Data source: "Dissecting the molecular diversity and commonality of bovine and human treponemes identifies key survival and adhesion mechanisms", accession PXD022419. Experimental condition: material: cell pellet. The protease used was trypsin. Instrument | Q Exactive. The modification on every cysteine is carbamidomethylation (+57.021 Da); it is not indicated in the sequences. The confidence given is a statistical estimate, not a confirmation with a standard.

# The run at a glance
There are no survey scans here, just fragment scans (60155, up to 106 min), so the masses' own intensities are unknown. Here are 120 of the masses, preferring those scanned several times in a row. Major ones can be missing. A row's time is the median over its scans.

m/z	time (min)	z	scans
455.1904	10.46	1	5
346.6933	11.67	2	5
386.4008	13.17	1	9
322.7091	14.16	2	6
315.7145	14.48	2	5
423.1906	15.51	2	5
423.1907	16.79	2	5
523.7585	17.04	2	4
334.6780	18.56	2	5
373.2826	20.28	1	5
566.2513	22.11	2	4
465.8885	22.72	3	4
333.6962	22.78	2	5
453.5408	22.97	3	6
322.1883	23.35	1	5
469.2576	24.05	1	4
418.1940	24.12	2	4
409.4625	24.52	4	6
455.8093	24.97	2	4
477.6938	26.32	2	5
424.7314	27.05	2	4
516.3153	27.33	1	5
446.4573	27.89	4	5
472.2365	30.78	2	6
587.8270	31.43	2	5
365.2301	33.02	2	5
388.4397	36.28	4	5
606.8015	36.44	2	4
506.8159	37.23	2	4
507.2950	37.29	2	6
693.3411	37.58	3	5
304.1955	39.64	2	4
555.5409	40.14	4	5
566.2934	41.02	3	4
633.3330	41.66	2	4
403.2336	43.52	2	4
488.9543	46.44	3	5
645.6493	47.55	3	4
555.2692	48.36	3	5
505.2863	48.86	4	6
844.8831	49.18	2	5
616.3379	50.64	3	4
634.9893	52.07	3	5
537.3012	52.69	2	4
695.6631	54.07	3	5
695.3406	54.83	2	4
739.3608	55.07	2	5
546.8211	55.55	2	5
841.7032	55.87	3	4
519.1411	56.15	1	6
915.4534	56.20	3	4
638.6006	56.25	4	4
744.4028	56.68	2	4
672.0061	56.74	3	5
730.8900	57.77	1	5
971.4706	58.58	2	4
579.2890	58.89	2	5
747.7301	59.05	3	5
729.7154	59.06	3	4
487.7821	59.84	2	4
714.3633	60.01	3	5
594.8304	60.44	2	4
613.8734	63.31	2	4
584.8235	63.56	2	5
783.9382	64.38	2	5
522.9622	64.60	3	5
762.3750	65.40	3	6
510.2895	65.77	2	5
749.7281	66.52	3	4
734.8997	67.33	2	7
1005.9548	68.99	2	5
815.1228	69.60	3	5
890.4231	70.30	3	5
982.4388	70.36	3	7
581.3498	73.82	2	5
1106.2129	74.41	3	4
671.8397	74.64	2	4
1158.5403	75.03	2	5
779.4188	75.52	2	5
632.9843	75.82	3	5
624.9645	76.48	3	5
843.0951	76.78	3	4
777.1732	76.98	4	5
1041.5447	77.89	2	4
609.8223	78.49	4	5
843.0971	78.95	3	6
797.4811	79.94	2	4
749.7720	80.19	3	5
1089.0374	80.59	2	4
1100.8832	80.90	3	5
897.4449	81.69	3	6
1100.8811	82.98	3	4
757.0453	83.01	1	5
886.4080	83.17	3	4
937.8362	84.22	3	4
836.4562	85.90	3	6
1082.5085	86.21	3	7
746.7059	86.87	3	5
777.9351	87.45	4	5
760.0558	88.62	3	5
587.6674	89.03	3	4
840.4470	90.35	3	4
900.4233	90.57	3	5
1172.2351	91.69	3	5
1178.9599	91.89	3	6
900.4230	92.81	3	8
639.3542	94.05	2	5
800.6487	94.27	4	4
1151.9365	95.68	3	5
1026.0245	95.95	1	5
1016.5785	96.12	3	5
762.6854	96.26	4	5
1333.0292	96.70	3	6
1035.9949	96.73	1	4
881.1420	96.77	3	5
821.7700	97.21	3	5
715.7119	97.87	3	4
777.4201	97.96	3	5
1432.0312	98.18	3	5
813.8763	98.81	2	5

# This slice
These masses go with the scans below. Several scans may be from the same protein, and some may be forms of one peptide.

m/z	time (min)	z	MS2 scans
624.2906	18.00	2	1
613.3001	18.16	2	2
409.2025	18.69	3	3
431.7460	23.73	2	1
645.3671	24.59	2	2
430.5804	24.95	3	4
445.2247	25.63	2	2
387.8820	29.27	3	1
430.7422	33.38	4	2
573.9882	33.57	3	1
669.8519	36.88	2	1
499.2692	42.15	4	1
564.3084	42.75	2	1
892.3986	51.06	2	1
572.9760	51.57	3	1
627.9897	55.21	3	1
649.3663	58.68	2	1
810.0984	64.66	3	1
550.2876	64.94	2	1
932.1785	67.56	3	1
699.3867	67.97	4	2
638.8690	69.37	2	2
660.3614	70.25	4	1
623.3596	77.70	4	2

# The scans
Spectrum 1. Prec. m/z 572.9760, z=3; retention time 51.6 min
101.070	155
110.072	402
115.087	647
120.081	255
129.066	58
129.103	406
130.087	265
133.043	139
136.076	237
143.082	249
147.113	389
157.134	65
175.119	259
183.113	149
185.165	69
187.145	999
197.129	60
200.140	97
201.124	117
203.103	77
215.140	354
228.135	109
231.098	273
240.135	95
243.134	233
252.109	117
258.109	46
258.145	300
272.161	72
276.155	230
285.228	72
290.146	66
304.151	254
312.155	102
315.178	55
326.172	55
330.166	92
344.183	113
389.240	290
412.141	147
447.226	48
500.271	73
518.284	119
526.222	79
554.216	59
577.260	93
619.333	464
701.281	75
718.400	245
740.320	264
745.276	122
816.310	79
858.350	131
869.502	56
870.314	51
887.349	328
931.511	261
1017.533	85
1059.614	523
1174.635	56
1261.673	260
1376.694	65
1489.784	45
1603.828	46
Top candidate: INIDSDGRLAMTAAIR
Chance of being right: 0.80
Not ruled out: LNIAADIHHTNIGEAK 0.05
Another sequence also explains some of the peaks.
Fragment annotation under the best match:
101.070	155	?
110.072	402	?
115.087	647	?
120.081	255	?
129.066	58	?
129.103	406	?
130.087	265	?
133.043	139	?
136.076	237	?
143.082	249	?
147.113	389	?
157.134	65	?
175.119	259	y1
183.113	149	?
185.165	69	?
187.145	999	?
197.129	60	?
200.140	97	a2
201.124	117	?
203.103	77	?
215.140	354	?
228.135	109	b2
231.098	273	?
240.135	95	?
243.134	233	?
252.109	117	?
258.109	46	?
258.145	300	?
272.161	72	?
276.155	230	?
285.228	72	?
290.146	66	?
304.151	254	?
312.155	102	?
315.178	55	?
326.172	55	?
330.166	92	?
344.183	113	?
389.240	290	?
412.141	147	?
447.226	48	?
500.271	73	?
518.284	119	?
526.222	79	?
554.216	59	?
577.260	93	?
619.333	464	?
701.281	75	?
718.400	245	?
740.320	264	?
745.276	122	?
816.310	79	?
858.350	131	?
869.502	56	?
870.314	51	?
887.349	328	?
931.511	261	?
1017.533	85	?
1059.614	523	y10
1174.635	56	y11
1261.673	260	y12
1376.694	65	y13
1489.784	45	y14
1603.828	46	y15
Probable second peptide in the scan: AACNHFGEIVTELEK (3+, m/z 573.28): b2 (143.08) | y1 (147.11) | y2 (276.16) | y3 (389.24) | y4 (518.28) | b5 (554.22) | y5 (619.33) | b6 (701.28) | y6 (718.40) | b8 (887.35)

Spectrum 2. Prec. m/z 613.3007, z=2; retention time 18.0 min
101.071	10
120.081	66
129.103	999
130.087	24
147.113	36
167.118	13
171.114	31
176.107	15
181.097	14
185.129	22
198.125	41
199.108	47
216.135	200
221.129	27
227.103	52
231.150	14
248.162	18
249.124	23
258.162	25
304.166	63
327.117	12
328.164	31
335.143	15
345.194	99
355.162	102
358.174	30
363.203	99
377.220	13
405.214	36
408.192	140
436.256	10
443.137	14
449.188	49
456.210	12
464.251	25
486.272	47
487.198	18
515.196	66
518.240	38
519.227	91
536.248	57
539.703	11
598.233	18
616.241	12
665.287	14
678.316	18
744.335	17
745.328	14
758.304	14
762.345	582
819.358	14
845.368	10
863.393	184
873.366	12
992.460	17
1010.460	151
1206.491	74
Top candidate: SKFTPEQCTK
Chance of being right: 0.99
Fragment annotation:
101.071	10	Q immonium
120.081	66	F immonium
129.103	999	y1-H2O
130.087	24	y1-NH3
147.113	36	y1
167.118	13	?
171.114	31	?
176.107	15	?
181.097	14	?
185.129	22	?
198.125	41	b2-H2O
199.108	47	b2-NH3
216.135	200	b2
221.129	27	internal FT-CO
227.103	52	internal PE
231.150	14	?
248.162	18	y2
249.124	23	internal FT
258.162	25	?
304.166	63	?
327.117	12	?
328.164	31	?
335.143	15	?
345.194	99	b3-H2O
355.162	102	internal PEQ
358.174	30	?
363.203	99	b3
377.220	13	internal KFT
405.214	36	?
408.192	140	y3
436.256	10	a4
443.137	14	?
449.188	49	?
456.210	12	internal TPEQ
464.251	25	b4
486.272	47	?
487.198	18	?
515.196	66	internal PEQC
518.240	38	y4-H2O
519.227	91	y4-NH3
536.248	57	y4
539.703	11	?
598.233	18	?
616.241	12	internal PEQCT
665.287	14	y5
678.316	18	?
744.335	17	y6-H2O
745.328	14	?
758.304	14	?
762.345	582	y6
819.358	14	?
845.368	10	?
863.393	184	y7
873.366	12	?
992.460	17	y8-H2O
1010.460	151	y8
1206.491	74	?

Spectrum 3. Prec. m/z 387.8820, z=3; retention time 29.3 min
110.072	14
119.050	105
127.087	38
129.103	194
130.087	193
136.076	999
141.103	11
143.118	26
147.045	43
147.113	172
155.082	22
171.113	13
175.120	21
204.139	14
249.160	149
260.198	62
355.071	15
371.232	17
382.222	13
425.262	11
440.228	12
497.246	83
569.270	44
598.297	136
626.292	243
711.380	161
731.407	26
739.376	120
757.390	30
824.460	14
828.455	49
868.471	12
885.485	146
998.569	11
Top candidate: YLGPARDELK
Chance of being right: 0.99
Fragment annotation:
110.072	14	?
119.050	105	?
127.087	38	internal GP-CO
129.103	194	y1-H2O
130.087	193	y1-NH3
136.076	999	Y immonium
141.103	11	?
143.118	26	internal LG-CO
147.045	43	?
147.113	172	y1
155.082	22	internal GP
171.113	13	internal LG
175.120	21	?
204.139	14	?
249.160	149	a2
260.198	62	y2
355.071	15	?
371.232	17	y3-H2O
382.222	13	internal GPAR
425.262	11	?
440.228	12	internal PARD
497.246	83	?
569.270	44	internal PARDE
598.297	136	?
626.292	243	?
711.380	161	?
731.407	26	y6
739.376	120	?
757.390	30	?
824.460	14	?
828.455	49	y7
868.471	12	?
885.485	146	y8
998.569	11	y9

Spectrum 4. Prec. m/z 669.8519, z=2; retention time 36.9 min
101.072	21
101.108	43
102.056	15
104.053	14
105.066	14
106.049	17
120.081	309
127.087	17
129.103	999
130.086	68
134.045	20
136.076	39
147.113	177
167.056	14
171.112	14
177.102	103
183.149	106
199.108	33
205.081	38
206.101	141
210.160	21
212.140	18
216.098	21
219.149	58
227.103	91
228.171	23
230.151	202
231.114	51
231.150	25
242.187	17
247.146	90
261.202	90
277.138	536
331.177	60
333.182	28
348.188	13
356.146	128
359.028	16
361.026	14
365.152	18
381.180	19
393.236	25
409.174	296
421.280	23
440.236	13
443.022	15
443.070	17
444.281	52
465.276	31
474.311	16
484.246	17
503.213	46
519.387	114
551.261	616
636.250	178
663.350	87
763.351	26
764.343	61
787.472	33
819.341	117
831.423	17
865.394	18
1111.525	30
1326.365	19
Top candidate: KVFVTKPEEFD
Chance of being right: 0.80
Fragment annotation:
101.072	21	?
101.108	43	a1
102.056	15	E immonium
104.053	14	?
105.066	14	?
106.049	17	?
120.081	309	F immonium
127.087	17	?
129.103	999	?
130.086	68	?
134.045	20	y1
136.076	39	?
147.113	177	?
167.056	14	?
171.112	14	?
177.102	103	?
183.149	106	?
199.108	33	?
205.081	38	?
206.101	141	?
210.160	21	b2-H2O
212.140	18	?
216.098	21	?
219.149	58	?
227.103	91	?
228.171	23	b2
230.151	202	?
231.114	51	?
231.150	25	?
242.187	17	?
247.146	90	?
261.202	90	?
277.138	536	?
331.177	60	?
333.182	28	?
348.188	13	?
356.146	128	?
359.028	16	?
361.026	14	?
365.152	18	?
381.180	19	?
393.236	25	?
409.174	296	?
421.280	23	?
440.236	13	?
443.022	15	?
443.070	17	?
444.281	52	?
465.276	31	b8(2+)
474.311	16	b4
484.246	17	?
503.213	46	?
519.387	114	?
551.261	616	?
636.250	178	y5
663.350	87	?
763.351	26	?
764.343	61	y6
787.472	33	?
819.341	117	?
831.423	17	?
865.394	18	y7
1111.525	30	y9
1326.365	19	?

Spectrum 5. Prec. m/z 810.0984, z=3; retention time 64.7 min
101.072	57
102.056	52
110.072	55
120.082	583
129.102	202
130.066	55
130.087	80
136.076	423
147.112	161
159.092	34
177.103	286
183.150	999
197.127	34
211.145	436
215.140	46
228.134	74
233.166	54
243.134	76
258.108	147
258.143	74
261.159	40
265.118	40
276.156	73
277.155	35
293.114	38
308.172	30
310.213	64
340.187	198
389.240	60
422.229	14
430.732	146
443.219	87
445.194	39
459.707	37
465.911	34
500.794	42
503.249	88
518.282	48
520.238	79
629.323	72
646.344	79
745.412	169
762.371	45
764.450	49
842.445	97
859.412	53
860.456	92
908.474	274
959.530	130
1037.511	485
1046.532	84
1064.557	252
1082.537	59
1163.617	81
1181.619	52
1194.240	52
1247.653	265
Top candidate: GFPIVLHGSSSVPIEYVQEIEK
Chance of being right: 0.90
Fragment annotation:
101.072	57	Q immonium
102.056	52	E immonium
110.072	55	H immonium
120.082	583	F immonium
129.102	202	y1-H2O
130.066	55	y2-NH3(2+)
130.087	80	y1-NH3
136.076	423	Y immonium
147.112	161	y1
159.092	34	?
177.103	286	a2
183.150	999	internal PI-CO
197.127	34	internal VP
211.145	436	internal PI
215.140	46	internal IE-CO
228.134	74	internal VQ
233.166	54	?
243.134	76	internal IE
258.108	147	internal QE
258.143	74	y2-H2O
261.159	40	?
265.118	40	internal EY-CO
276.156	73	y2
277.155	35	?
293.114	38	internal EY
308.172	30	internal LHG
310.213	64	internal PIV
340.187	198	internal PIE
389.240	60	y3
422.229	14	?
430.732	146	?
443.219	87	?
445.194	39	?
459.707	37	?
465.911	34	?
500.794	42	?
503.249	88	internal PIEY
518.282	48	y4
520.238	79	internal EYVQ
629.323	72	y5-NH3
646.344	79	y5
745.412	169	y6
762.371	45	?
764.450	49	b7
842.445	97	b16(2+)
859.412	53	?
860.456	92	?
908.474	274	y7
959.530	130	?
1037.511	485	y8
1046.532	84	?
1064.557	252	b11-H2O
1082.537	59	?
1163.617	81	b12-H2O
1181.619	52	b12
1194.240	52	?
1247.653	265	y10

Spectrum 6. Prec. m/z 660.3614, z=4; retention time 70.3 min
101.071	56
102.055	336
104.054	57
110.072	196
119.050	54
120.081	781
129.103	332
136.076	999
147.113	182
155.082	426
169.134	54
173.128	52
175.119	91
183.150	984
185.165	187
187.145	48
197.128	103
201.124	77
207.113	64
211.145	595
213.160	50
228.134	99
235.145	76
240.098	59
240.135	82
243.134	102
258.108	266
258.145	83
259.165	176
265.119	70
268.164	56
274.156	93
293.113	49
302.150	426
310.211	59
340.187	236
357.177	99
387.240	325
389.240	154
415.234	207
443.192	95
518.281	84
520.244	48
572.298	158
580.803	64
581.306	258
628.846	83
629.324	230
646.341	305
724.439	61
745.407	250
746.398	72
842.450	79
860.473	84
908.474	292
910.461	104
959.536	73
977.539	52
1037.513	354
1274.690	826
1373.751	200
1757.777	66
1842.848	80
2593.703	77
Against scan 5, the neutral mass is about 210.14 Da heavier. The peaks in common include that scan's y1, y3, y4, y5, y6, y7 and y8.
Top candidate: IPGFPIVLHGSSSVPIEYVQEIEK
Chance of being right: 0.99
Fragment annotation:
101.071	56	Q immonium
102.055	336	E immonium
104.054	57	?
110.072	196	H immonium
119.050	54	?
120.081	781	F immonium
129.103	332	y1-H2O
136.076	999	Y immonium
147.113	182	y1
155.082	426	internal PG
169.134	54	internal VP-CO
173.128	52	?
175.119	91	?
183.150	984	a2
185.165	187	internal IV-CO
187.145	48	?
197.128	103	internal VP
201.124	77	?
207.113	64	?
211.145	595	b2
213.160	50	internal IV
228.134	99	internal VQ
235.145	76	?
240.098	59	internal QE-H2O
240.135	82	?
243.134	102	internal IE
258.108	266	internal QE
258.145	83	y2-H2O
259.165	176	?
265.119	70	internal EY-CO
268.164	56	b3
274.156	93	?
293.113	49	internal EY
302.150	426	internal PGF
310.211	59	internal PIV
340.187	236	internal PIE
357.177	99	internal VQE
387.240	325	a4
389.240	154	y3
415.234	207	b4
443.192	95	?
518.281	84	y4
520.244	48	internal EYVQ
572.298	158	?
580.803	64	?
581.306	258	?
628.846	83	?
629.324	230	?
646.341	305	y5
724.439	61	b7
745.407	250	y6
746.398	72	?
842.450	79	y23(3+)
860.473	84	?
908.474	292	y7
910.461	104	?
959.536	73	?
977.539	52	?
1037.513	354	y8
1274.690	826	b13-H2O
1373.751	200	b14-H2O
1757.777	66	?
1842.848	80	?
2593.703	77	?

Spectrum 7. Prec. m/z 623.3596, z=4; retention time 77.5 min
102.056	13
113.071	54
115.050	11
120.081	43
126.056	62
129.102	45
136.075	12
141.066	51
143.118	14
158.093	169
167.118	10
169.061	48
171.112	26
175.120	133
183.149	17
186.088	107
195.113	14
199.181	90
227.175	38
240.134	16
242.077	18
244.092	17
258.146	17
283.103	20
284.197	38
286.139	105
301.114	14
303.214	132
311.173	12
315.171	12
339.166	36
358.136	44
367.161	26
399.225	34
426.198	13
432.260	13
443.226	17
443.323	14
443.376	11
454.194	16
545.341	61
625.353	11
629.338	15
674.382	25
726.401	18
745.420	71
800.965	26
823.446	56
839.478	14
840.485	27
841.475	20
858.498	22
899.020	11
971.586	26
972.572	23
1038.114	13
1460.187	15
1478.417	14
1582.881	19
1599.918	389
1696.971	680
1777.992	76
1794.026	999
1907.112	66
Top candidate: NADGILIPPPLRFDILAEIEKR
Chance of being right: 0.99
Fragment annotation:
102.056	13	E immonium
113.071	54	?
115.050	11	?
120.081	43	F immonium
126.056	62	?
129.102	45	?
136.075	12	?
141.066	51	?
143.118	14	internal GI-CO
158.093	169	a2
167.118	10	internal PP-CO
169.061	48	b2-NH3
171.112	26	internal GI
175.120	133	y1
183.149	17	?
186.088	107	b2
195.113	14	internal PP
199.181	90	internal IL-CO
227.175	38	internal IL
240.134	16	internal EK-H2O
242.077	18	?
244.092	17	internal ADG
258.146	17	internal EK
283.103	20	b3-H2O
284.197	38	internal GIL
286.139	105	internal DGI
301.114	14	b3
303.214	132	y2
311.173	12	?
315.171	12	?
339.166	36	?
358.136	44	b4
367.161	26	?
399.225	34	internal DGIL
426.198	13	?
432.260	13	y3
443.226	17	?
443.323	14	?
443.376	11	?
454.194	16	b5-NH3
545.341	61	y4
625.353	11	?
629.338	15	internal PLRFD
674.382	25	y5
726.401	18	?
745.420	71	y6
800.965	26	?
823.446	56	?
839.478	14	?
840.485	27	y7-H2O
841.475	20	y7-NH3
858.498	22	y7
899.020	11	?
971.586	26	y8
972.572	23	?
1038.114	13	?
1460.187	15	?
1478.417	14	?
1582.881	19	y13-NH3
1599.918	389	y13
1696.971	680	y14
1777.992	76	?
1794.026	999	y15
1907.112	66	y16

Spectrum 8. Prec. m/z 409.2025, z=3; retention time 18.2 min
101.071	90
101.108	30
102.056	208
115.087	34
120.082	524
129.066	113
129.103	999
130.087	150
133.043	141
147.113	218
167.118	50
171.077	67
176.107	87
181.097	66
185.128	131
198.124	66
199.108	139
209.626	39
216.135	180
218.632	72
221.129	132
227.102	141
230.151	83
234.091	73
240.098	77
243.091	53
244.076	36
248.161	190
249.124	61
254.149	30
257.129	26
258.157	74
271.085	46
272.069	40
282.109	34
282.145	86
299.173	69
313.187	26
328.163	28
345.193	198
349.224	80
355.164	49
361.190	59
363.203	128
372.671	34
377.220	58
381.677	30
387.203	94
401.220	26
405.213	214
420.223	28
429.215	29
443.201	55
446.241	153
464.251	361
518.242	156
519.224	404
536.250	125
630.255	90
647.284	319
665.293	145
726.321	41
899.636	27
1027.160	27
Same neutral mass as scan 2, in a different charge state and at about the same time. The peaks in common include scan 2's b2, b3, b4, y1, y2, y4 and y5.
Top candidate: SKFTPEQCTK
Chance of being right: 0.99
Fragment annotation:
101.071	90	Q immonium
101.108	30	K immonium
102.056	208	E immonium
115.087	34	?
120.082	524	F immonium
129.066	113	?
129.103	999	y1-H2O
130.087	150	y1-NH3
133.043	141	C(cam) immonium
147.113	218	y1
167.118	50	?
171.077	67	?
176.107	87	?
181.097	66	?
185.128	131	?
198.124	66	b2-H2O
199.108	139	b2-NH3
209.626	39	?
216.135	180	b2
218.632	72	?
221.129	132	internal FT-CO
227.102	141	internal PE
230.151	83	y2-H2O
234.091	73	?
240.098	77	?
243.091	53	?
244.076	36	?
248.161	190	y2
249.124	61	internal FT
254.149	30	?
257.129	26	?
258.157	74	?
271.085	46	?
272.069	40	?
282.109	34	?
282.145	86	?
299.173	69	?
313.187	26	?
328.163	28	?
345.193	198	b3-H2O
349.224	80	?
355.164	49	internal PEQ
361.190	59	?
363.203	128	b3
372.671	34	y6-H2O(2+)
377.220	58	internal KFT
381.677	30	y6(2+)
387.203	94	?
401.220	26	?
405.213	214	?
420.223	28	?
429.215	29	?
443.201	55	?
446.241	153	b4-H2O
464.251	361	b4
518.242	156	y4-H2O
519.224	404	y4-NH3
536.250	125	y4
630.255	90	?
647.284	319	y5-H2O
665.293	145	y5
726.321	41	?
899.636	27	?
1027.160	27	?

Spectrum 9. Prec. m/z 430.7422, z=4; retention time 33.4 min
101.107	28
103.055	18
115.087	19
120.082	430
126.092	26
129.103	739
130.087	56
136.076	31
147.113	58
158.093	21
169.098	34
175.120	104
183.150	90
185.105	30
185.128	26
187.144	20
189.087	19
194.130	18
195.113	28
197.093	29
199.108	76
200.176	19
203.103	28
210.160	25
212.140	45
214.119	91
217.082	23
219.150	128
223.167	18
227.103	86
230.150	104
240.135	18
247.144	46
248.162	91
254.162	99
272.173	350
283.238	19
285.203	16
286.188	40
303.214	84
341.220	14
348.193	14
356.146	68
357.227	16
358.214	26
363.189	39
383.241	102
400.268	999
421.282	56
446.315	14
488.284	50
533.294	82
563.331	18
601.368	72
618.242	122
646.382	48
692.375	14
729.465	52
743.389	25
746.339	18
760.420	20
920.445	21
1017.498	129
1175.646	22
Top candidate: KVFVTKPEEFDPRK
Chance of being right: 0.90
Fragment annotation:
101.107	28	a1
103.055	18	?
115.087	19	?
120.082	430	F immonium
126.092	26	?
129.103	739	y1-H2O
130.087	56	y1-NH3
136.076	31	?
147.113	58	y1
158.093	21	?
169.098	34	?
175.120	104	?
183.150	90	?
185.105	30	?
185.128	26	?
187.144	20	?
189.087	19	?
194.130	18	?
195.113	28	?
197.093	29	?
199.108	76	?
200.176	19	a2
203.103	28	?
210.160	25	b2-H2O
212.140	45	?
214.119	91	?
217.082	23	?
219.150	128	?
223.167	18	?
227.103	86	?
230.150	104	?
240.135	18	?
247.144	46	?
248.162	91	?
254.162	99	?
272.173	350	?
283.238	19	?
285.203	16	y2-H2O
286.188	40	y2-NH3
303.214	84	y2
341.220	14	?
348.193	14	internal FVT
356.146	68	internal PEE
357.227	16	b3-H2O
358.214	26	b3-NH3
363.189	39	?
383.241	102	y3-NH3
400.268	999	y3
421.282	56	?
446.315	14	?
488.284	50	?
533.294	82	?
563.331	18	?
601.368	72	?
618.242	122	internal PEEFD
646.382	48	?
692.375	14	?
729.465	52	?
743.389	25	?
746.339	18	?
760.420	20	?
920.445	21	y7
1017.498	129	y8
1175.646	22	?

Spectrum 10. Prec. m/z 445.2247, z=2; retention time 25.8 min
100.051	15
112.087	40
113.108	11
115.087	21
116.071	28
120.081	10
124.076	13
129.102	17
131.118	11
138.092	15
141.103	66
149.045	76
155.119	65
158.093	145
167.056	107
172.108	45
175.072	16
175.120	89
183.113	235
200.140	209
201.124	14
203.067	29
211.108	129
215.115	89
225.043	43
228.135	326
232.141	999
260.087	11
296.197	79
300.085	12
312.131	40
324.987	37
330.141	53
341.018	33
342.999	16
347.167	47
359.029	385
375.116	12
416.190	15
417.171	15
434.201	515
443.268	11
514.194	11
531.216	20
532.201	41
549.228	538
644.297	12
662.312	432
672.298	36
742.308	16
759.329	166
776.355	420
Top candidate: INIDSDGR
Chance of being right: 0.99
Fragment annotation:
100.051	15	?
112.087	40	R-NH3 immonium
113.108	11	?
115.087	21	?
116.071	28	?
120.081	10	?
124.076	13	?
129.102	17	?
131.118	11	?
138.092	15	?
141.103	66	?
149.045	76	?
155.119	65	?
158.093	145	y1-NH3
167.056	107	?
172.108	45	?
175.072	16	internal DS-CO
175.120	89	y1
183.113	235	?
200.140	209	a2
201.124	14	?
203.067	29	internal DS
211.108	129	b2-NH3
215.115	89	y2-NH3
225.043	43	?
228.135	326	b2
232.141	999	y2
260.087	11	internal SDG
296.197	79	?
300.085	12	?
312.131	40	?
324.987	37	?
330.141	53	y3-NH3
341.018	33	?
342.999	16	?
347.167	47	y3
359.029	385	?
375.116	12	internal DSDG
416.190	15	y4-H2O
417.171	15	y4-NH3
434.201	515	y4
443.268	11	?
514.194	11	?
531.216	20	y5-H2O
532.201	41	y5-NH3
549.228	538	y5
644.297	12	y6-H2O
662.312	432	y6
672.298	36	?
742.308	16	?
759.329	166	y7-NH3
776.355	420	y7

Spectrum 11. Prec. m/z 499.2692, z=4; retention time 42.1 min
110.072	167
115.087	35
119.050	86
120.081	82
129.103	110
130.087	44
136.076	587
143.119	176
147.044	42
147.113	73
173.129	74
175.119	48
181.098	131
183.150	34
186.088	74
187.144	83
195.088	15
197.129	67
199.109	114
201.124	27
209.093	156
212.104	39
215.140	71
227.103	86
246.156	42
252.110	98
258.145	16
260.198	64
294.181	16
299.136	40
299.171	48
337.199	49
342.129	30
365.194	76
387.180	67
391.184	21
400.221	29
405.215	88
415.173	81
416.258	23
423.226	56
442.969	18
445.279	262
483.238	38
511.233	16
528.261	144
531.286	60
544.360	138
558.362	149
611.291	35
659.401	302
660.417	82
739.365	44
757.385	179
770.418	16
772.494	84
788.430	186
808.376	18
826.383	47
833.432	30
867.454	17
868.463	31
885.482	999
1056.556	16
Top candidate: YGGHLPNSIGIPEDQLRK
Chance of being right: 0.90
Fragment annotation:
110.072	167	H immonium
115.087	35	?
119.050	86	?
120.081	82	?
129.103	110	y1-H2O
130.087	44	y1-NH3
136.076	587	Y immonium
143.119	176	?
147.044	42	?
147.113	73	y1
173.129	74	internal SI-CO
175.119	48	?
181.098	131	?
183.150	34	?
186.088	74	?
187.144	83	?
195.088	15	internal GH
197.129	67	?
199.109	114	internal PE-CO
201.124	27	internal SI
209.093	156	internal PE-H2O
212.104	39	internal PN
215.140	71	?
227.103	86	internal PE
246.156	42	?
252.110	98	internal GGH
258.145	16	internal SIG
260.198	64	?
294.181	16	?
299.136	40	internal PNS
299.171	48	?
337.199	49	?
342.129	30	internal PED
365.194	76	internal GGHL
387.180	67	a4
391.184	21	?
400.221	29	?
405.215	88	?
415.173	81	b4
416.258	23	?
423.226	56	?
442.969	18	?
445.279	262	?
483.238	38	?
511.233	16	?
528.261	144	b5
531.286	60	?
544.360	138	y4
558.362	149	?
611.291	35	?
659.401	302	?
660.417	82	?
739.365	44	b7
757.385	179	?
770.418	16	y6-H2O
772.494	84	?
788.430	186	y6
808.376	18	b8-H2O
826.383	47	b8
833.432	30	?
867.454	17	?
868.463	31	y7-NH3
885.482	999	y7
1056.556	16	?

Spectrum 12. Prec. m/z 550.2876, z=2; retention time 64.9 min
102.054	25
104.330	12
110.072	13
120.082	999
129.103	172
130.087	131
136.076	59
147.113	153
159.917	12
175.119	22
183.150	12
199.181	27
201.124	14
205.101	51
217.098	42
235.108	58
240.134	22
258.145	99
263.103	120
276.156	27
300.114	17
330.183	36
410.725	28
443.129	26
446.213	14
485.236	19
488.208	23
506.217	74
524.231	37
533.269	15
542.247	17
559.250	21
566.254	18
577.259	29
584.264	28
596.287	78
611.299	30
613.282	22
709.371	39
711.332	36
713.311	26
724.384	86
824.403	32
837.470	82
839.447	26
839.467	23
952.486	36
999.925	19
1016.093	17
Top candidate: FDILAEIEK + a sodium ion in place of a proton (+21.982 Da) (site open)
Chance of being right: 0.90
Fragment annotation:
102.054	25	E immonium
104.330	12	?
110.072	13	?
120.082	999	F immonium
129.103	172	y1-H2O
130.087	131	y1-NH3
136.076	59	?
147.113	153	y1
159.917	12	?
175.119	22	?
183.150	12	?
199.181	27	?
201.124	14	?
205.101	51	?
217.098	42	?
235.108	58	a2
240.134	22	?
258.145	99	y2-H2O
263.103	120	b2
276.156	27	y2
300.114	17	?
330.183	36	?
410.725	28	y7-NH3(2+)
443.129	26	?
446.213	14	?
485.236	19	?
488.208	23	?
506.217	74	?
524.231	37	?
533.269	15	?
542.247	17	?
559.250	21	?
566.254	18	?
577.259	29	?
584.264	28	?
596.287	78	?
611.299	30	y5
613.282	22	?
709.371	39	?
711.332	36	b6
713.311	26	?
724.384	86	y6
824.403	32	b7
837.470	82	y7
839.447	26	?
839.467	23	?
952.486	36	y8
999.925	19	?
1016.093	17	?

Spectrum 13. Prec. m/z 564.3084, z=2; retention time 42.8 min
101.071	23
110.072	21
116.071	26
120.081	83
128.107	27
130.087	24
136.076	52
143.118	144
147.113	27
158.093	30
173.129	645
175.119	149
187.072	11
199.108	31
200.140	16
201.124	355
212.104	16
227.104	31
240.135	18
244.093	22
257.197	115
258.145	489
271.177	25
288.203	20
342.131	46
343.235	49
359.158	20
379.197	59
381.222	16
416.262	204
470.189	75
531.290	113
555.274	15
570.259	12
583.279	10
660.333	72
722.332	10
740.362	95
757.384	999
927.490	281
Top candidate: SIGIPEDQLR
Chance of being right: 0.99
Fragment annotation:
101.071	23	Q immonium
110.072	21	?
116.071	26	?
120.081	83	?
128.107	27	?
130.087	24	?
136.076	52	?
143.118	144	?
147.113	27	?
158.093	30	y1-NH3
173.129	645	a2
175.119	149	y1
187.072	11	?
199.108	31	internal PE-CO
200.140	16	?
201.124	355	b2
212.104	16	?
227.104	31	internal PE
240.135	18	b3-H2O
244.093	22	internal DQ
257.197	115	?
258.145	489	b3
271.177	25	y2-NH3
288.203	20	y2
342.131	46	internal PED
343.235	49	?
359.158	20	?
379.197	59	y6(2+)
381.222	16	?
416.262	204	y3
470.189	75	internal PEDQ
531.290	113	y4
555.274	15	?
570.259	12	?
583.279	10	?
660.333	72	y5
722.332	10	?
740.362	95	y6-NH3
757.384	999	y6
927.490	281	y8

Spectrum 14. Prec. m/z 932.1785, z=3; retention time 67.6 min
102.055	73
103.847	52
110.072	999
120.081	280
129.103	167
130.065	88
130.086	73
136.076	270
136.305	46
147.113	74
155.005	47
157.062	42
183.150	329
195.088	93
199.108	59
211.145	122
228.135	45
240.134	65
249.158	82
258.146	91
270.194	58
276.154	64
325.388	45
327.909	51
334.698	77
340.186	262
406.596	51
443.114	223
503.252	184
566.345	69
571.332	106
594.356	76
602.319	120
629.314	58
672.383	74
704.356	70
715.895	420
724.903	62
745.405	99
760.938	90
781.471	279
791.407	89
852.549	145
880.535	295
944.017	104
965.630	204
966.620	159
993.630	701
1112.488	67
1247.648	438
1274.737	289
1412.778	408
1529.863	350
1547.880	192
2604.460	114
Compared with scan 6, the neutral mass is about 156.10 Da heavier. Recurring here: that scan's y1 and y6. Shifted by that mass: scan 6's b4 to 571.33 (b5 here), b7 to 880.54 (b8 here).
Top candidate: RIPGFPIVLHGSSSVPIEYVQEIEK
Chance of being right: 0.99
Fragment annotation:
102.055	73	E immonium
103.847	52	?
110.072	999	H immonium
120.081	280	F immonium
129.103	167	y1-H2O
130.065	88	?
130.086	73	y1-NH3
136.076	270	Y immonium
136.305	46	?
147.113	74	y1
155.005	47	?
157.062	42	?
183.150	329	internal IP-CO
195.088	93	internal HG
199.108	59	?
211.145	122	internal IP
228.135	45	internal VQ
240.134	65	?
249.158	82	?
258.146	91	y2-H2O
270.194	58	b2
276.154	64	y2
325.388	45	?
327.909	51	?
334.698	77	b6(2+)
340.186	262	internal PIE
406.596	51	?
443.114	223	?
503.252	184	internal PIEY
566.345	69	?
571.332	106	b5
594.356	76	b11(2+)
602.319	120	internal PIEYV
629.314	58	y5-NH3
672.383	74	b13-H2O(2+)
704.356	70	?
715.895	420	b14-H2O(2+)
724.903	62	b14(2+)
745.405	99	y6
760.938	90	?
781.471	279	b7
791.407	89	?
852.549	145	a8
880.535	295	b8
944.017	104	b18(2+)
965.630	204	a9
966.620	159	?
993.630	701	b9
1112.488	67	?
1247.648	438	y10
1274.737	289	b12
1412.778	408	?
1529.863	350	b15-H2O
1547.880	192	b15
2604.460	114	?

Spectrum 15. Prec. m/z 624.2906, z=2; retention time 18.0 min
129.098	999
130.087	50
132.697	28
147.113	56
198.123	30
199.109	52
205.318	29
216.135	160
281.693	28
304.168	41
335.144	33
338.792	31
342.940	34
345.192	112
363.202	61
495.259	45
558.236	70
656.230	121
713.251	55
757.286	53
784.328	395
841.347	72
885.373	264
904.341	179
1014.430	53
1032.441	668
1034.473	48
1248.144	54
Top candidate: SKFTPEQCTK and a sodium ion in place of a proton (+21.982 Da), position not fixed by the fragments
Chance of being right: 0.40
Fragment annotation:
129.098	999	?
130.087	50	y1-NH3
132.697	28	?
147.113	56	y1
198.123	30	b2-H2O
199.109	52	b2-NH3
205.318	29	?
216.135	160	b2
281.693	28	?
304.168	41	?
335.144	33	?
338.792	31	?
342.940	34	?
345.192	112	b3-H2O
363.202	61	b3
495.259	45	?
558.236	70	?
656.230	121	?
713.251	55	?
757.286	53	?
784.328	395	y6
841.347	72	?
885.373	264	y7
904.341	179	?
1014.430	53	y8-H2O
1032.441	668	y8
1034.473	48	?
1248.144	54	?

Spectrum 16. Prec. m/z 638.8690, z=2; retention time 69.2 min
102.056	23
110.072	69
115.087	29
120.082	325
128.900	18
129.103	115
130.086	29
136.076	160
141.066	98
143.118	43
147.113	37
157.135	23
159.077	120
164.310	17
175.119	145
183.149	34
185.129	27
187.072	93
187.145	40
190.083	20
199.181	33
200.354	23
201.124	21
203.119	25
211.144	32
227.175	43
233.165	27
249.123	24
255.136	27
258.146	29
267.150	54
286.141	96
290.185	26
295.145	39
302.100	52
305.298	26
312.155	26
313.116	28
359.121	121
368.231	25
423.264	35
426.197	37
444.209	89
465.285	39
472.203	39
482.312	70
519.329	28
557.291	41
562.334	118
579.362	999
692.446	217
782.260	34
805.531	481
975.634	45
Top candidate: N(deam)ADGILIPPPLR
Chance of being right: 0.99
Fragment annotation:
102.056	23	?
110.072	69	?
115.087	29	?
120.082	325	?
128.900	18	?
129.103	115	?
130.086	29	?
136.076	160	?
141.066	98	?
143.118	43	?
147.113	37	?
157.135	23	?
159.077	120	a2
164.310	17	?
175.119	145	y1
183.149	34	internal IP-CO
185.129	27	?
187.072	93	b2
187.145	40	?
190.083	20	?
199.181	33	internal IL-CO
200.354	23	?
201.124	21	?
203.119	25	?
211.144	32	internal IP
227.175	43	internal IL
233.165	27	?
249.123	24	?
255.136	27	?
258.146	29	?
267.150	54	?
286.141	96	internal DGI
290.185	26	?
295.145	39	?
302.100	52	b3
305.298	26	?
312.155	26	?
313.116	28	?
359.121	121	b4
368.231	25	y3-NH3
423.264	35	?
426.197	37	?
444.209	89	a5
465.285	39	y4-NH3
472.203	39	b5
482.312	70	y4
519.329	28	?
557.291	41	?
562.334	118	y5-NH3
579.362	999	y5
692.446	217	y6
782.260	34	?
805.531	481	y7
975.634	45	y9

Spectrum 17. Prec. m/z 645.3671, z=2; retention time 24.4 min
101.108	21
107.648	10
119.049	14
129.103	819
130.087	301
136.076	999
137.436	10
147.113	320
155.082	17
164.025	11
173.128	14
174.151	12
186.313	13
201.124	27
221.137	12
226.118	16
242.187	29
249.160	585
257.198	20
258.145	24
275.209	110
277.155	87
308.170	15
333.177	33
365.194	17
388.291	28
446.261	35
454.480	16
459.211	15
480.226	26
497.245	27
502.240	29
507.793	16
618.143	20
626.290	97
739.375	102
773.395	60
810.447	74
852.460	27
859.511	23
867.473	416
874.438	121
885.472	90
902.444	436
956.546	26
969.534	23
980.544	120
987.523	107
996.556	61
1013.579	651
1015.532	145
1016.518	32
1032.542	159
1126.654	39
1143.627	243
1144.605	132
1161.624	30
Relative to scan 3, this peptide measures about 128.10 Da heavier. Recurring here: that scan's y1. Shifted by that mass: scan 3's y2 to 388.29 (y3 here), y6 to 859.51 (y7 here), y7 to 956.55 (y8 here), y8 to 1013.58 (y9 here), y9 to 1126.65 (y10 here).
Top candidate: YLGPARDELKK
Chance of being right: 0.99
Fragment annotation:
101.108	21	K immonium
107.648	10	?
119.049	14	?
129.103	819	y1-H2O
130.087	301	y1-NH3
136.076	999	Y immonium
137.436	10	?
147.113	320	y1
155.082	17	internal GP
164.025	11	?
173.128	14	?
174.151	12	?
186.313	13	?
201.124	27	?
221.137	12	?
226.118	16	internal GPA
242.187	29	internal LK
249.160	585	a2
257.198	20	y2-H2O
258.145	24	?
275.209	110	y2
277.155	87	b2
308.170	15	y5-NH3(2+)
333.177	33	?
365.194	17	?
388.291	28	y3
446.261	35	?
454.480	16	?
459.211	15	?
480.226	26	?
497.245	27	?
502.240	29	?
507.793	16	?
618.143	20	?
626.290	97	?
739.375	102	?
773.395	60	b7
810.447	74	?
852.460	27	?
859.511	23	y7
867.473	416	?
874.438	121	?
885.472	90	?
902.444	436	b8
956.546	26	y8
969.534	23	?
980.544	120	?
987.523	107	a9
996.556	61	y9-NH3
1013.579	651	y9
1015.532	145	b9
1016.518	32	?
1032.542	159	?
1126.654	39	y10
1143.627	243	b10
1144.605	132	?
1161.624	30	?

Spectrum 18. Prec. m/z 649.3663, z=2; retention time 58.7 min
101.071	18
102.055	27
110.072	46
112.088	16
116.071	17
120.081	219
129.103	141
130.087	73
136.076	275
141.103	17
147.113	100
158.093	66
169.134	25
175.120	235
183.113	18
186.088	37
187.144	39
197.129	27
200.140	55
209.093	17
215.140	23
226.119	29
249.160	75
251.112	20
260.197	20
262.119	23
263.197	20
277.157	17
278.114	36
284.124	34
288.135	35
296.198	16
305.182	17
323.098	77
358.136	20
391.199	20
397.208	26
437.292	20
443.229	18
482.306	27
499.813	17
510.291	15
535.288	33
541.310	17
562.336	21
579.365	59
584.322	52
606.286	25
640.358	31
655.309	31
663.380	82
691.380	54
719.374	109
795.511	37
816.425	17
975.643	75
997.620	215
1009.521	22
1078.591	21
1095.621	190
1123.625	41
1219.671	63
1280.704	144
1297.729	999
Compared with scan 16, the neutral mass is about 20.99 Da heavier. Recurring here: scan 16's y1, y4, y5 and y9. Shifted by that mass: scan 16's b3 to 323.10.
Top candidate: NADGILIPPPLR plus a sodium ion in place of a proton (+21.982 Da), site not determined
Chance of being right: 0.90
Fragment annotation:
101.071	18	?
102.055	27	?
110.072	46	?
112.088	16	R-NH3 immonium
116.071	17	?
120.081	219	?
129.103	141	?
130.087	73	?
136.076	275	?
141.103	17	?
147.113	100	?
158.093	66	a2
169.134	25	?
175.120	235	y1
183.113	18	?
186.088	37	b2
187.144	39	?
197.129	27	?
200.140	55	?
209.093	17	?
215.140	23	?
226.119	29	?
249.160	75	?
251.112	20	?
260.197	20	?
262.119	23	?
263.197	20	?
277.157	17	?
278.114	36	?
284.124	34	?
288.135	35	?
296.198	16	?
305.182	17	?
323.098	77	b3
358.136	20	?
391.199	20	?
397.208	26	?
437.292	20	?
443.229	18	?
482.306	27	y4
499.813	17	?
510.291	15	?
535.288	33	?
541.310	17	?
562.336	21	y5-NH3
579.365	59	y5
584.322	52	?
606.286	25	b6
640.358	31	precursor-H2O(2+)
655.309	31	?
663.380	82	?
691.380	54	a7
719.374	109	b7
795.511	37	?
816.425	17	b8
975.643	75	y9
997.620	215	?
1009.521	22	?
1078.591	21	?
1095.621	190	y10-NH3
1123.625	41	b11
1219.671	63	?
1280.704	144	?
1297.729	999	precursor

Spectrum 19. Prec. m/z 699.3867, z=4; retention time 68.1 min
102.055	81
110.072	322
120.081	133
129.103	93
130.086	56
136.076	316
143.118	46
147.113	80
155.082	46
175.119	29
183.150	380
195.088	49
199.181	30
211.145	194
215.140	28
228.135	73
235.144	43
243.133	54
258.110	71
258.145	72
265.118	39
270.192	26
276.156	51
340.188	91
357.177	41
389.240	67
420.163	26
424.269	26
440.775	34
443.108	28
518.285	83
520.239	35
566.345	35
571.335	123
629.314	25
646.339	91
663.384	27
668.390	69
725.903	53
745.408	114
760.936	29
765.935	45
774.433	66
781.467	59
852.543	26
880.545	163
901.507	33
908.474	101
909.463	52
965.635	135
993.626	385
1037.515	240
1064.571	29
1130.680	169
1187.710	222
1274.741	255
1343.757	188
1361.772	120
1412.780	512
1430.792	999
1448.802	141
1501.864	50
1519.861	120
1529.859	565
Same neutral mass as scan 14, at another charge. The peaks in common include that scan's b5, b7, b8, b9, b12, y1, y2 and y6.
Top candidate: RIPGFPIVLHGSSSVPIEYVQEIEK
Chance of being right: 0.99
Fragment annotation:
102.055	81	E immonium
110.072	322	H immonium
120.081	133	F immonium
129.103	93	y1-H2O
130.086	56	y1-NH3
136.076	316	Y immonium
143.118	46	?
147.113	80	y1
155.082	46	internal PG
175.119	29	b3-H2O(2+)
183.150	380	internal IP-CO
195.088	49	internal HG
199.181	30	?
211.145	194	internal IP
215.140	28	internal IE-CO
228.135	73	internal VQ
235.144	43	?
243.133	54	internal IE
258.110	71	internal QE
258.145	72	y2-H2O
265.118	39	?
270.192	26	b2
276.156	51	y2
340.188	91	internal PIE
357.177	41	internal VQE
389.240	67	y3
420.163	26	?
424.269	26	b4
440.775	34	b8(2+)
443.108	28	?
518.285	83	y4
520.239	35	internal EYVQ
566.345	35	?
571.335	123	b5
629.314	25	y5-NH3
646.339	91	y5
663.384	27	?
668.390	69	b6
725.903	53	?
745.408	114	y6
760.936	29	?
765.935	45	b15-NH3(2+)
774.433	66	b15(2+)
781.467	59	b7
852.543	26	a8
880.545	163	b8
901.507	33	?
908.474	101	y7
909.463	52	?
965.635	135	a9
993.626	385	b9
1037.515	240	y8
1064.571	29	?
1130.680	169	b10
1187.710	222	b11
1274.741	255	b12
1343.757	188	b13-H2O
1361.772	120	b13
1412.780	512	?
1430.792	999	b14-H2O
1448.802	141	b14
1501.864	50	?
1519.861	120	?
1529.859	565	b15-H2O

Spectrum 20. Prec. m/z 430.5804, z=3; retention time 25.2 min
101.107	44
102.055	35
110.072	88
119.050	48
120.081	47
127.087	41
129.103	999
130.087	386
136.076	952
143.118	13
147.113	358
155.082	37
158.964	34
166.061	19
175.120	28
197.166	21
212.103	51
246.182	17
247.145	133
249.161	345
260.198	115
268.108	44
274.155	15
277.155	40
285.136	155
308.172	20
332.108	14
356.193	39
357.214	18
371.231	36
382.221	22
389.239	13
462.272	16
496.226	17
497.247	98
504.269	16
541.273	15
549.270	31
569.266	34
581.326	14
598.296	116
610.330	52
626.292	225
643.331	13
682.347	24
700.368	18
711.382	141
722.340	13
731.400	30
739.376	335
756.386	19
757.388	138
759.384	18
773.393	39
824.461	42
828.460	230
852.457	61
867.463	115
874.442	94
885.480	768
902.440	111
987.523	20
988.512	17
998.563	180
Compared with scan 3, the neutral mass is about 128.10 Da heavier. Recurring here: that scan's y1, y2, y6, y7, y8 and y9.
Top candidate: KYLGPARDELK
Chance of being right: 0.99
Fragment annotation:
101.107	44	a1
102.055	35	E immonium
110.072	88	?
119.050	48	?
120.081	47	?
127.087	41	internal GP-CO
129.103	999	y1-H2O
130.087	386	y1-NH3
136.076	952	Y immonium
143.118	13	?
147.113	358	y1
155.082	37	internal GP
158.964	34	?
166.061	19	?
175.120	28	?
197.166	21	?
212.103	51	?
246.182	17	?
247.145	133	?
249.161	345	internal YL-CO
260.198	115	y2
268.108	44	?
274.155	15	b2-H2O
277.155	40	internal YL
285.136	155	?
308.172	20	?
332.108	14	?
356.193	39	?
357.214	18	?
371.231	36	y3-H2O
382.221	22	internal GPAR
389.239	13	y3
462.272	16	b4
496.226	17	?
497.247	98	?
504.269	16	y4
541.273	15	?
549.270	31	?
569.266	34	internal PARDE
581.326	14	?
598.296	116	?
610.330	52	?
626.292	225	?
643.331	13	?
682.347	24	?
700.368	18	?
711.382	141	?
722.340	13	?
731.400	30	y6
739.376	335	?
756.386	19	?
757.388	138	?
759.384	18	?
773.393	39	?
824.461	42	?
828.460	230	y7
852.457	61	?
867.463	115	y8-H2O
874.442	94	?
885.480	768	y8
902.440	111	?
987.523	20	?
988.512	17	?
998.563	180	y9

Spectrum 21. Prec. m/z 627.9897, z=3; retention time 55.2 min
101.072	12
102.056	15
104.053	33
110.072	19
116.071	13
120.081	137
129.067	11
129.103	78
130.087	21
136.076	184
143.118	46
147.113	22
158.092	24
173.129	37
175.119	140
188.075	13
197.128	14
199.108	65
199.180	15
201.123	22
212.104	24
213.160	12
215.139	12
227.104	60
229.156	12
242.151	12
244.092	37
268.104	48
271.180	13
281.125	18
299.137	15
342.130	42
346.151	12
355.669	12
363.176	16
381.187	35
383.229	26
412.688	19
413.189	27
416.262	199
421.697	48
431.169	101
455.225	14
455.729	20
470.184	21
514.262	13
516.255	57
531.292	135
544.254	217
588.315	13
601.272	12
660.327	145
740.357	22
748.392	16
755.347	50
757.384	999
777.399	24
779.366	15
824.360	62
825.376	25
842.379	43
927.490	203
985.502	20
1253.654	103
Against scan 13, this peptide measures about 754.35 Da heavier. The peaks in common include that scan's y1, y3, y4, y5, y6 and y8.
Top candidate: YGGH(ox)LPNSIGIPEDQLR
Chance of being right: 0.70
Fragment annotation:
101.072	12	Q immonium
102.056	15	E immonium
104.053	33	?
110.072	19	H immonium
116.071	13	?
120.081	137	?
129.067	11	?
129.103	78	?
130.087	21	?
136.076	184	Y immonium
143.118	46	?
147.113	22	?
158.092	24	y1-NH3
173.129	37	internal SI-CO
175.119	140	y1
188.075	13	?
197.128	14	?
199.108	65	internal PE-CO
199.180	15	?
201.123	22	internal SI
212.104	24	internal PN
213.160	12	?
215.139	12	?
227.104	60	internal PE
229.156	12	?
242.151	12	internal QL
244.092	37	internal DQ
268.104	48	internal GGH(ox)
271.180	13	y2-NH3
281.125	18	internal PNS-H2O
299.137	15	internal PNS
342.130	42	internal PED
346.151	12	?
355.669	12	?
363.176	16	?
381.187	35	internal GGH(ox)L
383.229	26	?
412.688	19	b8-H2O(2+)
413.189	27	?
416.262	199	y3
421.697	48	b8(2+)
431.169	101	b4
455.225	14	?
455.729	20	y8-NH3(2+)
470.184	21	?
514.262	13	y4-NH3
516.255	57	a5
531.292	135	y4
544.254	217	b5
588.315	13	?
601.272	12	?
660.327	145	y5
740.357	22	y6-NH3
748.392	16	?
755.347	50	b7
757.384	999	y6
777.399	24	?
779.366	15	?
824.360	62	b8-H2O
825.376	25	?
842.379	43	b8
927.490	203	y8
985.502	20	?
1253.654	103	?

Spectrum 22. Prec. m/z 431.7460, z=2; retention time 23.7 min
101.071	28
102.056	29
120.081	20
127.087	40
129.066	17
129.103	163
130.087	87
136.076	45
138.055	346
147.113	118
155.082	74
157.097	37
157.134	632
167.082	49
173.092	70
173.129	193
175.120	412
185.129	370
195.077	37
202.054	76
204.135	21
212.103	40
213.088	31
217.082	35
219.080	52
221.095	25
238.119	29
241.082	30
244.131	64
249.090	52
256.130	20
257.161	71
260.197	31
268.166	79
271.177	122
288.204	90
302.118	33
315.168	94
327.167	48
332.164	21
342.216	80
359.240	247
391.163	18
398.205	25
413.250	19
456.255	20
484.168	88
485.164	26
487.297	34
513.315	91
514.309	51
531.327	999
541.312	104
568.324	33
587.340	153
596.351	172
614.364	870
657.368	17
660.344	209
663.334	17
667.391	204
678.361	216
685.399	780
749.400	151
Top candidate: LAM(ox)TAAIR
Chance of being right: 0.99
Fragment annotation:
101.071	28	?
102.056	29	?
120.081	20	?
127.087	40	?
129.066	17	?
129.103	163	?
130.087	87	?
136.076	45	?
138.055	346	?
147.113	118	?
155.082	74	internal TA-H2O
157.097	37	?
157.134	632	a2
167.082	49	?
173.092	70	internal TA
173.129	193	?
175.120	412	y1
185.129	370	b2
195.077	37	?
202.054	76	?
204.135	21	?
212.103	40	?
213.088	31	?
217.082	35	?
219.080	52	internal AM(ox)
221.095	25	internal M(ox)T-CO
238.119	29	?
241.082	30	?
244.131	64	internal TAA
249.090	52	internal M(ox)T
256.130	20	?
257.161	71	y5-H2O(2+)
260.197	31	?
268.166	79	b3-CH4SO
271.177	122	y2-NH3
288.204	90	y2
302.118	33	?
315.168	94	?
327.167	48	?
332.164	21	b3
342.216	80	y3-NH3
359.240	247	y3
391.163	18	internal AM(ox)TA
398.205	25	?
413.250	19	y4-NH3
456.255	20	?
484.168	88	?
485.164	26	?
487.297	34	?
513.315	91	y5-H2O
514.309	51	?
531.327	999	y5
541.312	104	?
568.324	33	?
587.340	153	?
596.351	172	?
614.364	870	y6-CH4SO
657.368	17	?
660.344	209	?
663.334	17	?
667.391	204	?
678.361	216	y6
685.399	780	y7-CH4SO
749.400	151	y7

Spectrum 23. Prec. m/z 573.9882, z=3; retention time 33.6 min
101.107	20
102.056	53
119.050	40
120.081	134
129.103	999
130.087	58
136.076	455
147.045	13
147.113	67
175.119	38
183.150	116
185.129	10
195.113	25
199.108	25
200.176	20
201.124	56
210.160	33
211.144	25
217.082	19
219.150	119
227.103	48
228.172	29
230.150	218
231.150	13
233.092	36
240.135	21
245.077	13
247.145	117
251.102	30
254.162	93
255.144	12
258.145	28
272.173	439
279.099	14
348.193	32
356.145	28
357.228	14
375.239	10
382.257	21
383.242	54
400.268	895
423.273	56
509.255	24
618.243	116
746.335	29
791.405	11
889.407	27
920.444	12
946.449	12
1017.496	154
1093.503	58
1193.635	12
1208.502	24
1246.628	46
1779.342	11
Same neutral mass as scan 9, in a different charge state and at about the same time. Recurring here: scan 9's y1, y3, y7 and y8.
Top candidate: KVFVTKPEEFDPRK
Chance of being right: 0.99
Fragment annotation:
101.107	20	a1
102.056	53	E immonium
119.050	40	?
120.081	134	F immonium
129.103	999	y1-H2O
130.087	58	y1-NH3
136.076	455	?
147.045	13	?
147.113	67	y1
175.119	38	?
183.150	116	?
185.129	10	?
195.113	25	?
199.108	25	?
200.176	20	a2
201.124	56	?
210.160	33	b2-H2O
211.144	25	b2-NH3
217.082	19	?
219.150	119	?
227.103	48	?
228.172	29	b2
230.150	218	?
231.150	13	?
233.092	36	?
240.135	21	?
245.077	13	?
247.145	117	?
251.102	30	?
254.162	93	?
255.144	12	?
258.145	28	?
272.173	439	?
279.099	14	?
348.193	32	internal FVT
356.145	28	internal PEE
357.228	14	b3-H2O
375.239	10	b3
382.257	21	y3-H2O
383.242	54	y3-NH3
400.268	895	y3
423.273	56	?
509.255	24	y8(2+)
618.243	116	internal PEEFD
746.335	29	?
791.405	11	y6
889.407	27	?
920.444	12	y7
946.449	12	?
1017.496	154	y8
1093.503	58	?
1193.635	12	?
1208.502	24	?
1246.628	46	y10
1779.342	11	?

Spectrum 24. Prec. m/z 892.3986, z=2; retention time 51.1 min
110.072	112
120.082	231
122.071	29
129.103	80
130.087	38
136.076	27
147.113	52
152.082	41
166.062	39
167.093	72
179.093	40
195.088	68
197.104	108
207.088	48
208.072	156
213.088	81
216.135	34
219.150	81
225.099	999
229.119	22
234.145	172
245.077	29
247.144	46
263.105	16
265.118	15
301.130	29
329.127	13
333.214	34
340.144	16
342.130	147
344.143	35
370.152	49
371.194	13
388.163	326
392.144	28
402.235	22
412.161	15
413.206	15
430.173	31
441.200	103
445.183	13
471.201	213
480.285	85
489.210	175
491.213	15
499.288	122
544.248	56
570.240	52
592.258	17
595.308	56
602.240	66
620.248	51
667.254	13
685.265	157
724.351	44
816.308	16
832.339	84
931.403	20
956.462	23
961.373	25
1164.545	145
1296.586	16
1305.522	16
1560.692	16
Top candidate: SHYTMPDEVEDFVSK
Chance of being right: 0.99
Fragment annotation:
110.072	112	H immonium
120.082	231	F immonium
122.071	29	?
129.103	80	y1-H2O
130.087	38	y1-NH3
136.076	27	Y immonium
147.113	52	y1
152.082	41	?
166.062	39	?
167.093	72	?
179.093	40	?
195.088	68	?
197.104	108	a2
207.088	48	b2-H2O
208.072	156	?
213.088	81	internal PD
216.135	34	y2-H2O
219.150	81	internal FV-CO
225.099	999	b2
229.119	22	internal EV
234.145	172	y2
245.077	29	internal DE
247.144	46	internal FV
263.105	16	internal DF
265.118	15	internal YT
301.130	29	internal HY
329.127	13	?
333.214	34	y3
340.144	16	?
342.130	147	internal PDE
344.143	35	internal DEV
370.152	49	b3-H2O
371.194	13	?
388.163	326	b3
392.144	28	internal EDF
402.235	22	?
412.161	15	?
413.206	15	?
430.173	31	?
441.200	103	internal PDEV
445.183	13	?
471.201	213	b4-H2O
480.285	85	y4
489.210	175	b4
491.213	15	internal VEDF
499.288	122	?
544.248	56	?
570.240	52	internal PDEVE
592.258	17	a5
595.308	56	y5
602.240	66	b5-H2O
620.248	51	b5
667.254	13	?
685.265	157	internal PDEVED
724.351	44	y6
816.308	16	?
832.339	84	b7
931.403	20	?
956.462	23	?
961.373	25	b8
1164.545	145	y10
1296.586	16	?
1305.522	16	?
1560.692	16	?

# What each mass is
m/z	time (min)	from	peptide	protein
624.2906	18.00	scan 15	SKFTPEQCTK + a sodium ion in place of a proton (+21.982 Da) (site open) (only a guess)	fba, if the peptide is right
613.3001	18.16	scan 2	SKFTPEQCTK	fba
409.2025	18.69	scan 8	SKFTPEQCTK	fba
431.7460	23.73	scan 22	LAM(ox)TAAIR	fba
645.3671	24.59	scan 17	YLGPARDELKK	fba
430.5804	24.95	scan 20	KYLGPARDELK	fba
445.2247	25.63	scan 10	INIDSDGR	fba
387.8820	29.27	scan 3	YLGPARDELK	fba
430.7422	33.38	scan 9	KVFVTKPEEFDPRK	fba
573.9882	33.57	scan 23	KVFVTKPEEFDPRK	fba
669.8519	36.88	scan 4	KVFVTKPEEFD (uncertain)	fba, if the peptide is right
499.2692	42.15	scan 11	YGGHLPNSIGIPEDQLRK	fba
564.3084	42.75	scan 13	SIGIPEDQLR	fba
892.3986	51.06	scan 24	SHYTMPDEVEDFVSK	fba
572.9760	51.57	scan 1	INIDSDGRLAMTAAIR (uncertain)	fba, if the peptide is right
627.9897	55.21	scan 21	YGGH(ox)LPNSIGIPEDQLR (uncertain)	fba, if the peptide is right
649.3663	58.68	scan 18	NADGILIPPPLR and a sodium ion in place of a proton (+21.982 Da), position not fixed by the fragments	fba
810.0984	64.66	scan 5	GFPIVLHGSSSVPIEYVQEIEK	fba
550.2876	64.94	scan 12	FDILAEIEK + a sodium ion in place of a proton (+21.982 Da) (site open)	fba
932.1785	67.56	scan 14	RIPGFPIVLHGSSSVPIEYVQEIEK	fba
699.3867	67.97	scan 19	RIPGFPIVLHGSSSVPIEYVQEIEK	fba
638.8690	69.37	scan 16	N(deam)ADGILIPPPLR	fba
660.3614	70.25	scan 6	IPGFPIVLHGSSSVPIEYVQEIEK	fba
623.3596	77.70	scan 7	NADGILIPPPLRFDILAEIEKR	fba

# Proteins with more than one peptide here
- Scans 2, 3, 5, 6, 7, 8, 9, 10, 11, 12, 13, 14, 16, 17, 18, 19, 20, 22, 23 and 24: 16 peptides of Class II fructose-1,6-bisphosphate aldolase (fba, A0A0B7GVL6, Treponema phagedenis). These scans cover residues 163-177, 194-267 and 276-316 of its 332 residues. Scans 1, 4, 15 and 21 may belong here too.